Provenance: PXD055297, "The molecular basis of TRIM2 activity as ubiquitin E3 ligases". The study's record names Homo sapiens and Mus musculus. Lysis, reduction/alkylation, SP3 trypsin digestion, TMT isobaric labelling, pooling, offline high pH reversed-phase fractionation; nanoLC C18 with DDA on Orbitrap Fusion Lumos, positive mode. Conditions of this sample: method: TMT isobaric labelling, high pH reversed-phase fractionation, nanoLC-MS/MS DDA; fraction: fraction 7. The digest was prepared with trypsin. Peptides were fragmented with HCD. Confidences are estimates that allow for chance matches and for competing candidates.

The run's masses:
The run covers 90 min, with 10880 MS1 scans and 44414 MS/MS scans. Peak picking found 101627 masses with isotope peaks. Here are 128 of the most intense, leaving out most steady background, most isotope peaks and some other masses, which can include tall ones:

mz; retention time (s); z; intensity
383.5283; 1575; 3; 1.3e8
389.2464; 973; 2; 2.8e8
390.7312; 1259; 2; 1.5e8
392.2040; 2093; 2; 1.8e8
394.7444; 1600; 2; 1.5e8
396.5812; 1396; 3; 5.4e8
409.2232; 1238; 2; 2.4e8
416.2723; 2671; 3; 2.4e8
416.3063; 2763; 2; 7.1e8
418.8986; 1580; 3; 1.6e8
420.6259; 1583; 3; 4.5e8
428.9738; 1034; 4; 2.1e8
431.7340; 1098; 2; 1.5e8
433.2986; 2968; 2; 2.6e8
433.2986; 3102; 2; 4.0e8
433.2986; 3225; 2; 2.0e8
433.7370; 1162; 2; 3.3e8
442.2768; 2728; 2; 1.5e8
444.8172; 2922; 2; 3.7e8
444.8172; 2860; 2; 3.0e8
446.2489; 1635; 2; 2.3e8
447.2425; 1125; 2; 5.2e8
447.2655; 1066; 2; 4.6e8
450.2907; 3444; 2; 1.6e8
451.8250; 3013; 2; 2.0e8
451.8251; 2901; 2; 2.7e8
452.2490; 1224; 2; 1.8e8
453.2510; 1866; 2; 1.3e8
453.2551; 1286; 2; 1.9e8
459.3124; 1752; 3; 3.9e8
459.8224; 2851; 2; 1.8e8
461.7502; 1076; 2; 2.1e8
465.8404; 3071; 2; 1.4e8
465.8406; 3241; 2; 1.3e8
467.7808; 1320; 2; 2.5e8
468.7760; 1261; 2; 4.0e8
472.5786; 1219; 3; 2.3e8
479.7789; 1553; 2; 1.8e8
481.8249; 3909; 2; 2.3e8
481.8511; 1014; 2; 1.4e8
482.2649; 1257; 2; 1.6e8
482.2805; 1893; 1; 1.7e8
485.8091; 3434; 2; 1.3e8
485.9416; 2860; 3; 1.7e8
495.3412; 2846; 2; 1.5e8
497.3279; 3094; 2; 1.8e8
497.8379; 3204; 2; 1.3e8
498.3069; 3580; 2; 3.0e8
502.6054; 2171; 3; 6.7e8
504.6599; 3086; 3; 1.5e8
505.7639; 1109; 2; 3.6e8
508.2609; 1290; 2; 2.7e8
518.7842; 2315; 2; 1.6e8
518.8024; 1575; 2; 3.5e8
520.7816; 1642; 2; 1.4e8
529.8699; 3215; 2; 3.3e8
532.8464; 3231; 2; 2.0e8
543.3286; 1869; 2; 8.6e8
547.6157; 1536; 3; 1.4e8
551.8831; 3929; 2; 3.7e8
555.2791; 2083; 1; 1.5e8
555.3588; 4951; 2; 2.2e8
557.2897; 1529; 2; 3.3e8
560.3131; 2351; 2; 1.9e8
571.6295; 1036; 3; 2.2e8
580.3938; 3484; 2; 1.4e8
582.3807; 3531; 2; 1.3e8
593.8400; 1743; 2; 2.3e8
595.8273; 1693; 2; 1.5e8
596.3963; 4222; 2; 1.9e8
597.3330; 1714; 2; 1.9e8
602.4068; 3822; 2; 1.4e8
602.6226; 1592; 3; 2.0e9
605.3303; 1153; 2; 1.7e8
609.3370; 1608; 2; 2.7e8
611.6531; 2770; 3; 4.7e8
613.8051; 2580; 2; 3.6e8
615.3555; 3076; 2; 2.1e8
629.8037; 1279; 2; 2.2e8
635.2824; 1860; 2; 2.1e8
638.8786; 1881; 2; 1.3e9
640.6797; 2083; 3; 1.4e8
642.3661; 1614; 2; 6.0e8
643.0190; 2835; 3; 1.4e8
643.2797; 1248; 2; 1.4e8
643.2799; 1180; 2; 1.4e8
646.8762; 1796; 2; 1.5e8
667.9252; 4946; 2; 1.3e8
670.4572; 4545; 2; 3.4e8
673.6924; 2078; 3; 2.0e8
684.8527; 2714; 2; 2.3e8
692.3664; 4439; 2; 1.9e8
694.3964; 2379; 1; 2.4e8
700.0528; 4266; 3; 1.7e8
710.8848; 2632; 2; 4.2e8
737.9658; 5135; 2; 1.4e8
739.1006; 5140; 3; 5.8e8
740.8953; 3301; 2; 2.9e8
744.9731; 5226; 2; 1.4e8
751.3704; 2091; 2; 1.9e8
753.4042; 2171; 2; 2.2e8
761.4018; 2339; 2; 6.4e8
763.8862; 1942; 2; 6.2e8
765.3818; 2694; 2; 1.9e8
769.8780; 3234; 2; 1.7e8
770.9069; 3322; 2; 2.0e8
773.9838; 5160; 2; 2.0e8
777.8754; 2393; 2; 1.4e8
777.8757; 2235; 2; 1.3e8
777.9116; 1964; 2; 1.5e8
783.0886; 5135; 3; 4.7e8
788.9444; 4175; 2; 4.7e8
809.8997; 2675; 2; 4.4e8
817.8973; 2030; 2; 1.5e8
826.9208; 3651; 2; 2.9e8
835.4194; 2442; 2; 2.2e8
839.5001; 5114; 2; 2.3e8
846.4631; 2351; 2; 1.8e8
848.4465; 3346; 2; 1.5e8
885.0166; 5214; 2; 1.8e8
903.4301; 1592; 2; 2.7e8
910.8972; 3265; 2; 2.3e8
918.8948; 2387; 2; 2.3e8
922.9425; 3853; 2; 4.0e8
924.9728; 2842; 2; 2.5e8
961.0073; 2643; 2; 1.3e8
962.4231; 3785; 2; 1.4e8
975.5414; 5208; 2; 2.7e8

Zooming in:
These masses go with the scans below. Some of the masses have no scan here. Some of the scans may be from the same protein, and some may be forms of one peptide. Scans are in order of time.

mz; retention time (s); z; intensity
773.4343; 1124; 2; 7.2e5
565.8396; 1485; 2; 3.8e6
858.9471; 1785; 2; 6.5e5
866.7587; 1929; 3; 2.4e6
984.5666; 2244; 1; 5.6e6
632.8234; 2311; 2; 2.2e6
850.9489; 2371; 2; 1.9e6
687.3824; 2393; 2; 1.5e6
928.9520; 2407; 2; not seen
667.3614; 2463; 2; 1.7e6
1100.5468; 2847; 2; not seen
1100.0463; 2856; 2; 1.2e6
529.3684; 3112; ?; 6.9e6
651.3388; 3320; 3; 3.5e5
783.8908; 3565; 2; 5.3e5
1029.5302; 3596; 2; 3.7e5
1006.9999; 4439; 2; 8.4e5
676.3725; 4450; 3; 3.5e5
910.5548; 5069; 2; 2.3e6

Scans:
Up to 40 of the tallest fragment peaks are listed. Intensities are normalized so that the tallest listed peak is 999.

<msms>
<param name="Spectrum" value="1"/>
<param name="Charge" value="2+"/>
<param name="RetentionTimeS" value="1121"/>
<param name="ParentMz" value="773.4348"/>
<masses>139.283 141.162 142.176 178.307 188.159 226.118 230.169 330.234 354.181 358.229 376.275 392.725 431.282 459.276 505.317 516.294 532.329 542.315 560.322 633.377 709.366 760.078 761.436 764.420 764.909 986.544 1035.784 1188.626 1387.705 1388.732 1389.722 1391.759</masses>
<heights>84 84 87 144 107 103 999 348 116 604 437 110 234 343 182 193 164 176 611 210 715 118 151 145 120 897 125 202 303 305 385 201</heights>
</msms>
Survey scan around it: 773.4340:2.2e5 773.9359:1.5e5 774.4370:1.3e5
Peak labels: 226.118 [PQ internal], 230.169 [intact tag], 330.234 [a1], 358.229 [b1], 376.275 [y1], 431.282 [a2], 459.276 [b2], 505.317 [y2], 532.329 [a3], 542.315 [b3-H2O], 560.322 [b3], 633.377 [y3], 761.436 [y4], 764.420 [precursor-H2O^2], 764.909 [precursor-NH3^2], 986.544 [y6], 1188.626 [y8]
Putative peptide: (tmt)-QTTPQQQEK(tmt) - 99%
From: DNA-dependent protein kinase catalytic subunit (Prkdc, P97313)

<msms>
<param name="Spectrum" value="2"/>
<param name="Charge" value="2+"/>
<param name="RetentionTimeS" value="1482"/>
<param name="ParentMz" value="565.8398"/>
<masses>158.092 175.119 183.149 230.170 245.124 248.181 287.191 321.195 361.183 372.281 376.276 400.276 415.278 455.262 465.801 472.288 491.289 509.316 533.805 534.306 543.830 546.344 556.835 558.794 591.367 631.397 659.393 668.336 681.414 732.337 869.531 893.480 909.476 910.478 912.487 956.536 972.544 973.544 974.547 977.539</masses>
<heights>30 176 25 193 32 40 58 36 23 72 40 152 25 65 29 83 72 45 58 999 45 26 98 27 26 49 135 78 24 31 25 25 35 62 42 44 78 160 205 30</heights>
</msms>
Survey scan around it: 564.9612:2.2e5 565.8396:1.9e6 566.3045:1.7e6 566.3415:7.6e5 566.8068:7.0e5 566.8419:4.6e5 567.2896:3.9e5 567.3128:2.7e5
Peak labels: 158.092 [y1-NH3], 175.119 [y1], 230.170 [intact tag], 245.124 [y2-NH3], 321.195 [b4-H2O^2], 415.278 [y5^2], 455.262 [y4-NH3], 465.801 [y6^2], 472.288 [y4], 509.316 [y7^2], 546.344 [STK(tmt) internal], 556.835 [precursor-H2O^2], 631.397 [a4], 659.393 [b4], 869.531 [b6]
Putative peptide: (ac)-ASTK(tmt)PLSR - 99%
From: Oxaloacetate tautomerase FAHD1, mitochondrial (Fahd1, Q8R0F8)

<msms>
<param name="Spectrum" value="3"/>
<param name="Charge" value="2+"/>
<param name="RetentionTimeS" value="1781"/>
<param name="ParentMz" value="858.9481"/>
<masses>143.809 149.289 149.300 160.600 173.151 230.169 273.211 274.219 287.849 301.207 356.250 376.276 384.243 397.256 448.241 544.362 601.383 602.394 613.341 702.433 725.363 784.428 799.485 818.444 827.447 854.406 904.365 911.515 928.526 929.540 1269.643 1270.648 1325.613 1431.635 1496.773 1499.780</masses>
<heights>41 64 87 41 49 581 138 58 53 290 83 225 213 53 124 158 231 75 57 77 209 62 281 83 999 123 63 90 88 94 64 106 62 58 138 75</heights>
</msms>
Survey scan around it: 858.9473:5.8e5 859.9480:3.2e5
Peak labels: 230.169 [intact tag], 273.211 [a1], 301.207 [b1], 376.276 [y1], 384.243 [b2-CH4SO], 448.241 [b2], 544.362 [y3], 601.383 [y4], 702.433 [y5], 725.363 [b5-CH4SO], 799.485 [y6], 854.406 [b6-CH4SO], 928.526 [y7], 1269.643 [y10]
Putative peptide: (tmt)-AM(ox)PEDEPTGPAK(tmt) - 99%
From: Probable ATP-dependent RNA helicase DDX27 (Ddx27, Q921N6)

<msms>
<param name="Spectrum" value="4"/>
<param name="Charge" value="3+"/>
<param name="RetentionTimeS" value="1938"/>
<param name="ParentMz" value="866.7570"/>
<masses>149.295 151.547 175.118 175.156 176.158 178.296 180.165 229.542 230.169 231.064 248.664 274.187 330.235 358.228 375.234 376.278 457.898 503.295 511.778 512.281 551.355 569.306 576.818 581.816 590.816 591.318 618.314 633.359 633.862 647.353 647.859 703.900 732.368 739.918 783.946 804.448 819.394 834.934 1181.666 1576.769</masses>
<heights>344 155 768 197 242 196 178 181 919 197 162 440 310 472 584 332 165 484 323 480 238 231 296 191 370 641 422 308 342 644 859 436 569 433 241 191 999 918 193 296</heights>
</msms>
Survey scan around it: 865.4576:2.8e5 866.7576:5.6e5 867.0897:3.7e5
Peak labels: nothing assigned
Putative peptide: no confident match

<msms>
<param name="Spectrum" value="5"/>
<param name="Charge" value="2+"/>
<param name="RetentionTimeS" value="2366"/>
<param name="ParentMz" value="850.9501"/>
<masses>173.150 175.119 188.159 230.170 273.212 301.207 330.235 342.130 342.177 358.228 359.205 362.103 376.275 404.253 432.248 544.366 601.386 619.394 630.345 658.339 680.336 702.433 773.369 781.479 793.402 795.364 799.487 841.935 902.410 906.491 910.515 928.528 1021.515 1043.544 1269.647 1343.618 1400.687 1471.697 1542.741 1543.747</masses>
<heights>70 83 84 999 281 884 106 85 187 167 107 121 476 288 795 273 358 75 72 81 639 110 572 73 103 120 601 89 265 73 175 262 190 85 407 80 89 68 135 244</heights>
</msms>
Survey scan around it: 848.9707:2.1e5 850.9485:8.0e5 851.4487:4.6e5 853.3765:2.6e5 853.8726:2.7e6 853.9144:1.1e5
Compared with scan 3, the neutral mass is about 16.00 Da lighter. Shared peaks include that scan's b1, y1, y3, y4, y5, y6, y7 and y10. Shifted by that mass: scan 3's b2 to 432.248.
Peak labels: 230.170 [intact tag], 273.212 [a1], 301.207 [b1], 342.130 [PED internal], 376.275 [y1], 404.253 [a2], 432.248 [b2], 544.366 [y3], 601.386 [y4], 630.345 [a4], 658.339 [b4], 702.433 [y5], 773.369 [b5], 781.479 [y6-H2O], 799.487 [y6], 902.410 [b6], 910.515 [y7-H2O], 928.528 [y7], 1269.647 [y10], 1400.687 [y11]
Putative peptide: (tmt)-AMPEDEPTGPAK(tmt) - 99%
From: Probable ATP-dependent RNA helicase DDX27 (Ddx27, Q921N6)

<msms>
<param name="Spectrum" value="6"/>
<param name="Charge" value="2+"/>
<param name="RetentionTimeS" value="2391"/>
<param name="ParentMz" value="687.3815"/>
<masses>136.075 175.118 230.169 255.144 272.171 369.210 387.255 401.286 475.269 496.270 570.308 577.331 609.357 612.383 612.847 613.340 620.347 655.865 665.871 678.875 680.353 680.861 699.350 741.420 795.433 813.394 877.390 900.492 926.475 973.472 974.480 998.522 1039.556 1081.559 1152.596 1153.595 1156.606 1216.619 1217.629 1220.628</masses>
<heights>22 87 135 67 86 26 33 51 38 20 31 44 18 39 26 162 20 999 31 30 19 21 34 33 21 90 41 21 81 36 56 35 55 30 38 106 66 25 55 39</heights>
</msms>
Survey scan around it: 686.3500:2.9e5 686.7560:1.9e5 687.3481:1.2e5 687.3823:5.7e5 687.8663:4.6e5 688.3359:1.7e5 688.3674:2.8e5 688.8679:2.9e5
Peak labels: 175.118 [y1], 230.169 [intact tag], 401.286 [y3], 475.269 [b3], 678.875 [precursor-NH3^2], 973.472 [b8], 1039.556 [y10-H2O]
Putative peptide: (tmt)-SGTPSQADILR - 90%
From: DNA-dependent protein kinase catalytic subunit (Prkdc, P97313)

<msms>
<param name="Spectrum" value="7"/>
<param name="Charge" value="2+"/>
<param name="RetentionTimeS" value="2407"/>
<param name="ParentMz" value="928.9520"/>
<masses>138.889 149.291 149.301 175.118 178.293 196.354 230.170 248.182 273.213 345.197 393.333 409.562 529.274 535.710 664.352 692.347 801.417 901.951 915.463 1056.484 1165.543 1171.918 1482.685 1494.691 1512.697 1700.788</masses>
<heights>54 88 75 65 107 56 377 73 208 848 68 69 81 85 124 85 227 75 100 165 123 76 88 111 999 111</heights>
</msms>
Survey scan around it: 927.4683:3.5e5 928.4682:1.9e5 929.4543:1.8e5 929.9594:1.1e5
Peak labels: 175.118 [y1], 230.170 [intact tag], 345.197 [b1], 529.274 [b3], 664.352 [a4], 692.347 [b4], 801.417 [y8], 915.463 [y9], 1056.484 [b7], 1165.543 [y11], 1482.685 [b12], 1494.691 [y14-H2O], 1512.697 [y14]
Putative peptide: (tmt)-DPSYSYNPSGQGLSR - 99%
From: BAG family molecular chaperone regulator 4 (Bag4, Q8CI61)

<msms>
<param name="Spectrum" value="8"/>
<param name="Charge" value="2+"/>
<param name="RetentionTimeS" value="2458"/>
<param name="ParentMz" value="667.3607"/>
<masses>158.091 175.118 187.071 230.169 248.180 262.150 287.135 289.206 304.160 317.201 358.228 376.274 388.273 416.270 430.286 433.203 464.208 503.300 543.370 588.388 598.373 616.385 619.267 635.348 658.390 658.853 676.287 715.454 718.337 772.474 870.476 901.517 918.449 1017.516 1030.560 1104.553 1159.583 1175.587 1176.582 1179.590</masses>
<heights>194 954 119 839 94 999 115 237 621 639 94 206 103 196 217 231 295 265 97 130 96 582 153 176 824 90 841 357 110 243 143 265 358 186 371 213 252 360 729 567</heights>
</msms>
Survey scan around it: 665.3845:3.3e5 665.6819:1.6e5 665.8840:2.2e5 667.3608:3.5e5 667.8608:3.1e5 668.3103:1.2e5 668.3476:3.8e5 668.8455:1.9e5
Peak labels: 158.091 [y1-NH3], 175.118 [y1], 187.071 [GE internal], 230.169 [intact tag], 287.135 [y2-NH3], 289.206 [a1], 304.160 [y2], 317.201 [b1], 388.273 [a2], 416.270 [b2], 433.203 [y3], 503.300 [b3], 588.388 [a4], 598.373 [b4-H2O], 616.385 [b4], 619.267 [y5], 658.853 [precursor-NH3^2], 715.454 [b5], 718.337 [y6], 772.474 [b6], 901.517 [b7], 918.449 [y8], 1017.516 [y9], 1030.560 [b8]
Putative peptide: (tmt)-SVSLVGEEER - 99%
From: Probable ATP-dependent RNA helicase DDX27 (Ddx27, Q921N6)

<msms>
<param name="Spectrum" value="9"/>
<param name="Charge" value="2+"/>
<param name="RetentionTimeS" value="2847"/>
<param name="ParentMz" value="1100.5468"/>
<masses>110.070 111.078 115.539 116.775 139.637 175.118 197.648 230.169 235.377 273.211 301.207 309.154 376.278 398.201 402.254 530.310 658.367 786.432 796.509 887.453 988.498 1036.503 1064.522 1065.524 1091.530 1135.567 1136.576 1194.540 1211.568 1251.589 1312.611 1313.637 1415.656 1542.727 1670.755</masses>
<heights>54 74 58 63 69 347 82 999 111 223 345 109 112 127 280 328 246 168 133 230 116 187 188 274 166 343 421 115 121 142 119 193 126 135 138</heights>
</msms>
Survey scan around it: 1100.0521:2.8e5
Peak labels: 175.118 [y1], 230.169 [intact tag], 273.211 [a1], 301.207 [b1], 398.201 [PTQA internal], 402.254 [b2], 530.310 [b3], 658.367 [b4], 786.432 [b5], 887.453 [y8], 988.498 [y9], 1064.522 [b7], 1065.524 [b7 M+1], 1091.530 [precursor-NH3^2], 1135.567 [y10], 1136.576 [y10 M+1], 1194.540 [b8-NH3], 1211.568 [b8], 1312.611 [b9]
Putative peptide: (tmt)-ATQQQYDFTPTQASVER as its M+1 isotope - 99%
From: DNA-dependent protein kinase catalytic subunit (Prkdc, P97313)

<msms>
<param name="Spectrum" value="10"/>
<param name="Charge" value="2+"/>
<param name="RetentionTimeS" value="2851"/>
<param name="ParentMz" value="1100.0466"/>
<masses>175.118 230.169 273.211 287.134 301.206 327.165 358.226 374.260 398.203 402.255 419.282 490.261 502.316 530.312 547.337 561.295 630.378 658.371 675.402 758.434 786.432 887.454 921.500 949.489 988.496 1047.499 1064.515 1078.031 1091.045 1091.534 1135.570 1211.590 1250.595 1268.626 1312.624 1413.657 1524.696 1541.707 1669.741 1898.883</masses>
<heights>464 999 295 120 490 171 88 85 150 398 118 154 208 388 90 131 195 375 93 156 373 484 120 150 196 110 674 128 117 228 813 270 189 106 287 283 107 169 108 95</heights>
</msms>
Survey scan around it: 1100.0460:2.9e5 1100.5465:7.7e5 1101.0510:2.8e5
Peak labels: 175.118 [y1], 230.169 [intact tag], 273.211 [a1], 287.134 [y2-NH3], 301.206 [b1], 327.165 [PTQ internal], 374.260 [a2], 398.203 [PTQA internal], 402.255 [b2], 490.261 [y4], 502.316 [a3], 530.312 [b3], 561.295 [y5], 630.378 [a4], 658.371 [b4], 758.434 [a5], 786.432 [b5], 887.454 [y8], 921.500 [a6], 949.489 [b6], 988.496 [y9], 1047.499 [b7-NH3], 1064.515 [b7], 1091.045 [precursor-H2O^2], 1091.534 [precursor-NH3^2], 1135.570 [y10], 1211.590 [b8], 1250.595 [y11], 1312.624 [b9], 1413.657 [y12], 1524.696 [y13-NH3], 1541.707 [y13], 1898.883 [y16]
Putative peptide: (tmt)-ATQQQYDFTPTQASVER - 99%
From: DNA-dependent protein kinase catalytic subunit (Prkdc, P97313)

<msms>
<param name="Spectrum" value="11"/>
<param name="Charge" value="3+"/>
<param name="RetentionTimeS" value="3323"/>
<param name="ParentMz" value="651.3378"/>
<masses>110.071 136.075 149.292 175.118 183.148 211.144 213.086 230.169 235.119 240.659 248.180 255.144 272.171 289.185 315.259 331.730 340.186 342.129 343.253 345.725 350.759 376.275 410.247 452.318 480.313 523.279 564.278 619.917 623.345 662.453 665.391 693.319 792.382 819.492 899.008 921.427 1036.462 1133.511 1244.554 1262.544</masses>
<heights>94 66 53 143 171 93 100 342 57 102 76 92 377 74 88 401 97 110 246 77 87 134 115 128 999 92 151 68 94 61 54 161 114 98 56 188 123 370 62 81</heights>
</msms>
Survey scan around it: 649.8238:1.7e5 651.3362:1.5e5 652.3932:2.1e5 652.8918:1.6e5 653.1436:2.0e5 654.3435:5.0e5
Peak labels: 110.071 [H immonium], 136.075 [Y immonium], 175.118 [y1], 183.148 [PL-CO internal], 211.144 [PL internal], 213.086 [PD internal], 230.169 [intact tag], 235.119 [HP internal], 240.659 [b2^2], 255.144 [y2-NH3], 272.171 [y2], 289.185 [b3^2], 315.259 [a1], 340.186 [PLE internal], 342.129 [EPD internal], 343.253 [b1], 345.725 [b4^2], 410.247 [b5^2], 452.318 [a2], 480.313 [b2], 564.278 [y4], 693.319 [y5], 792.382 [y6], 819.492 [b5], 921.427 [y7], 1036.462 [y8], 1133.511 [y9], 1244.554 [y10-H2O], 1262.544 [y10]
Putative peptide: (tmt)-LHPLEPDEVEYEPR - 99%
From: Leucyl-cystinyl aminopeptidase (Lnpep, Q8C129)

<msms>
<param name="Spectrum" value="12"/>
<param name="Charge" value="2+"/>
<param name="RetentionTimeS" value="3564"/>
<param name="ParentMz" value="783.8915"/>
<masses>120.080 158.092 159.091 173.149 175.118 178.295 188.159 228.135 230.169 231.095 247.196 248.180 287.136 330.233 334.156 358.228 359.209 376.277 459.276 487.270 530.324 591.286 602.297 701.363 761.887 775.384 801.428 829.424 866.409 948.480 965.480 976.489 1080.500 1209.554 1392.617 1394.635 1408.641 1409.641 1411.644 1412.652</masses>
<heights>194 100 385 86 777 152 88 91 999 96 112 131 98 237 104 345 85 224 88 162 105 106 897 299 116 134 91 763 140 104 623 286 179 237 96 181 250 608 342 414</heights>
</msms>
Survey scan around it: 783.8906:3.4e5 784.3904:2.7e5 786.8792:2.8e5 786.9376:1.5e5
Peak labels: 120.080 [F immonium], 158.092 [y1-NH3], 159.091 [W immonium], 175.118 [y1], 228.135 [VQ internal], 230.169 [intact tag], 231.095 [TE internal], 287.136 [y2-NH3], 330.233 [a1], 334.156 [FW internal], 358.228 [b1], 459.276 [a2], 487.270 [b2], 591.286 [y4], 602.297 [b3], 701.363 [b4], 801.428 [a5], 829.424 [b5], 866.409 [y6], 965.480 [y7], 976.489 [b6], 1080.500 [y8], 1209.554 [y9]
Putative peptide: (tmt)-QEDVQFWTER - 99%
From: Out at first protein homolog (Oaf, Q8QZR4)

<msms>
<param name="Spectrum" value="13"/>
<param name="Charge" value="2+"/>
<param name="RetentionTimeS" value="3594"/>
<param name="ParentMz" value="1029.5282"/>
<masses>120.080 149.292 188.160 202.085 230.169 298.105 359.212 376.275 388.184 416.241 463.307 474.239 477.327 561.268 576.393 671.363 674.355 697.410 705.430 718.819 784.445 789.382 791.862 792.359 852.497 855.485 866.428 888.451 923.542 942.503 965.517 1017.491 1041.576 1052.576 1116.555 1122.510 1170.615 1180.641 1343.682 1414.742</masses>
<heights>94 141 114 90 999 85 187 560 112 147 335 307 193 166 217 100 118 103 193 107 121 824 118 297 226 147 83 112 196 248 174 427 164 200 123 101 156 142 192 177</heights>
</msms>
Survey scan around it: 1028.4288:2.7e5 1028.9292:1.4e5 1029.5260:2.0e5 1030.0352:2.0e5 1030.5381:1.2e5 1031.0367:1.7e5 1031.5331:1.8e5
Peak labels: 230.169 [intact tag], 359.212 [b1], 376.275 [y1], 474.239 [b2], 477.327 [y2], 561.268 [b3], 674.355 [b4], 697.410 [y4], 784.445 [y5], 789.382 [b5], 855.485 [y6], 888.451 [b6], 942.503 [y7], 1017.491 [b7], 1041.576 [y8], 1116.555 [b8], 1170.615 [y9]
Putative peptide: (tmt)-EDSLDVEVSASGYTK(tmt) - 90%
From: Serine/threonine-protein kinase RIO2 (Riok2, Q9CQS5)

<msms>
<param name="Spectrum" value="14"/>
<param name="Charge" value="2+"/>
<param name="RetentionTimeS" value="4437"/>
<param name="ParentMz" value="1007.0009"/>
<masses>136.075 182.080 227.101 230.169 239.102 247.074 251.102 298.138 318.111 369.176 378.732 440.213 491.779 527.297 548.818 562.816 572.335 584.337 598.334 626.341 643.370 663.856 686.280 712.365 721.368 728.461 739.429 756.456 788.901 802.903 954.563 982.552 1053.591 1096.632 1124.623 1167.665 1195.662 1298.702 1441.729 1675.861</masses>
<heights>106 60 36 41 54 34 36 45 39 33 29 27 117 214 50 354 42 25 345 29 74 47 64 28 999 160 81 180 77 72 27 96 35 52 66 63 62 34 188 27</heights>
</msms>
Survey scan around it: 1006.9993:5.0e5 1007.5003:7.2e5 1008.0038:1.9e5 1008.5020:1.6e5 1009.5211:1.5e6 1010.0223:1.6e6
Peak labels: 136.075 [Y immonium], 182.080 [y1], 227.101 [PE internal], 230.169 [intact tag], 239.102 [y2], 247.074 [MD internal], 298.138 [PEA internal], 318.111 [AMD internal], 369.176 [PEAA internal], 440.213 [PEAAA internal], 527.297 [b8^2], 562.816 [b9^2], 572.335 [b3], 598.334 [b10^2], 626.341 [b4-NH3], 643.370 [b4], 663.856 [b11^2], 712.365 [b12-H2O^2], 721.368 [b12^2], 728.461 [a5], 739.429 [b5-NH3], 756.456 [b5], 802.903 [b13^2], 982.552 [b7], 1053.591 [b8], 1096.632 [a9], 1124.623 [b9], 1167.665 [a10], 1195.662 [b10], 1441.729 [b12]
Putative peptide: (tmt)-RGEAIPEAAAMDYVAGY - 99%
From: Oxaloacetate tautomerase FAHD1, mitochondrial (Fahd1, Q8R0F8)

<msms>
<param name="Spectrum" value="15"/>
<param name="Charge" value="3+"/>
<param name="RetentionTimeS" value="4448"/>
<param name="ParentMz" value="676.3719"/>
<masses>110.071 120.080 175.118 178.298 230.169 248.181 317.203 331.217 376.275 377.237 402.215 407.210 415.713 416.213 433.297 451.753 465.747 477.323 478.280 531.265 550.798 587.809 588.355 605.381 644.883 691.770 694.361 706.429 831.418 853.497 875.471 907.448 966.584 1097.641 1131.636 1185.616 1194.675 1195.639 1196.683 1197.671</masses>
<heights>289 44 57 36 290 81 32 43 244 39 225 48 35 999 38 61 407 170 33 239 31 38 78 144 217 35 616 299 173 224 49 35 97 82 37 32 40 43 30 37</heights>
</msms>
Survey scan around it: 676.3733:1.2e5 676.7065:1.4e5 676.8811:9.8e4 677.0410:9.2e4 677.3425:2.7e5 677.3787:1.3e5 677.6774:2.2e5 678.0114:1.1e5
Peak labels: 110.071 [H immonium], 120.080 [F immonium], 230.169 [intact tag], 331.217 [b1], 376.275 [y1], 407.210 [b5-H2O^2], 416.213 [b5^2], 465.747 [b6^2], 477.323 [y2], 531.265 [b7^2], 587.809 [b8^2], 588.355 [y3-NH3], 605.381 [y3], 694.361 [b4], 706.429 [y4], 831.418 [b5], 853.497 [y5], 966.584 [y6], 1196.683 [y8]
Putative peptide: (tmt)-TFTDHVMLFTQTK(tmt) - 99%
From: Probable ATP-dependent RNA helicase DDX27 (Ddx27, Q921N6)

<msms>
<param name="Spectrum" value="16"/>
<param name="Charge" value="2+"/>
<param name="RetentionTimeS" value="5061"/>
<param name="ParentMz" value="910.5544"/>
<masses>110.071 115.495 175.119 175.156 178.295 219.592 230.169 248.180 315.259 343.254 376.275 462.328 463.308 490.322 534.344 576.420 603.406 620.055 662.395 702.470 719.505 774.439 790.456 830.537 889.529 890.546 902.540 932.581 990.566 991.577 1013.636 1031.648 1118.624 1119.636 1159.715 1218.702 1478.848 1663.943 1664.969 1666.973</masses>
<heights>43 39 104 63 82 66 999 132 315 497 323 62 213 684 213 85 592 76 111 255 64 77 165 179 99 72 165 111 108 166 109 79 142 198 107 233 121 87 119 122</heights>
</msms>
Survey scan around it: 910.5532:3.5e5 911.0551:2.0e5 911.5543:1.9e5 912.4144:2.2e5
Peak labels: 230.169 [intact tag], 315.259 [a1], 343.254 [b1], 376.275 [y1], 462.328 [a2], 463.308 [y2], 490.322 [b2], 534.344 [y3], 603.406 [b3], 662.395 [y4], 702.470 [b4], 790.456 [y5], 830.537 [b5], 889.529 [y6], 990.566 [y7], 1013.636 [b7-NH3], 1118.624 [y8]
Putative peptide: (tmt)-LFLVQTVQQASK(tmt) - 99%
From: Latexin (Lxn, P70202)

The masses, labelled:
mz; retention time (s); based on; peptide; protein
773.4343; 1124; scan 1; (tmt)-QTTPQQQEK(tmt); Prkdc
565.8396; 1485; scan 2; (ac)-ASTK(tmt)PLSR; Fahd1
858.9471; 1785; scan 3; (tmt)-AM(ox)PEDEPTGPAK(tmt); Ddx27
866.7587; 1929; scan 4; unassigned; -
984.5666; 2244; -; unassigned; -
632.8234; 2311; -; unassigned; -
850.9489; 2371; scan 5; (tmt)-AMPEDEPTGPAK(tmt); Ddx27
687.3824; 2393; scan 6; (tmt)-SGTPSQADILR; Prkdc
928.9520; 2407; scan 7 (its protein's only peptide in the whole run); (tmt)-DPSYSYNPSGQGLSR; Bag4 (rests on one peptide)
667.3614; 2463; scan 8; (tmt)-SVSLVGEEER; Ddx27
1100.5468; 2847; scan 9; (tmt)-ATQQQYDFTPTQASVER as its M+1 isotope; Prkdc
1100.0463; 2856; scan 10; (tmt)-ATQQQYDFTPTQASVER; Prkdc
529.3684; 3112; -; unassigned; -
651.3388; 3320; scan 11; (tmt)-LHPLEPDEVEYEPR; Lnpep
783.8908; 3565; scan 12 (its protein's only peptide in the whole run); (tmt)-QEDVQFWTER; Oaf (rests on one peptide)
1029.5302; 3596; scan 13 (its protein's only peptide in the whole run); (tmt)-EDSLDVEVSASGYTK(tmt); Riok2 (rests on one peptide)
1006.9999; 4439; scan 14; (tmt)-RGEAIPEAAAMDYVAGY; Fahd1
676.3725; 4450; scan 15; (tmt)-TFTDHVMLFTQTK(tmt); Ddx27
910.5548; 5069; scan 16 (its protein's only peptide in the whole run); (tmt)-LFLVQTVQQASK(tmt); Lxn (rests on one peptide)

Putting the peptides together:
- Scans 1, 6, 9 and 10: 3 peptides of DNA-dependent protein kinase catalytic subunit (Prkdc, P97313). These scans cover residues 1040-1048, 2633-2649 and 2718-2728 of its 4128 residues.
- Scans 2 and 14: 2 peptides of Oxaloacetate tautomerase FAHD1, mitochondrial (Fahd1, Q8R0F8). These scans cover residues 2-9 and 78-94 of its 221 residues.
- Scans 3, 5, 8 and 15: 3 peptides of Probable ATP-dependent RNA helicase DDX27 (Ddx27, Q921N6). These scans cover residues 427-439, 529-538 and 692-703 of its 760 residues.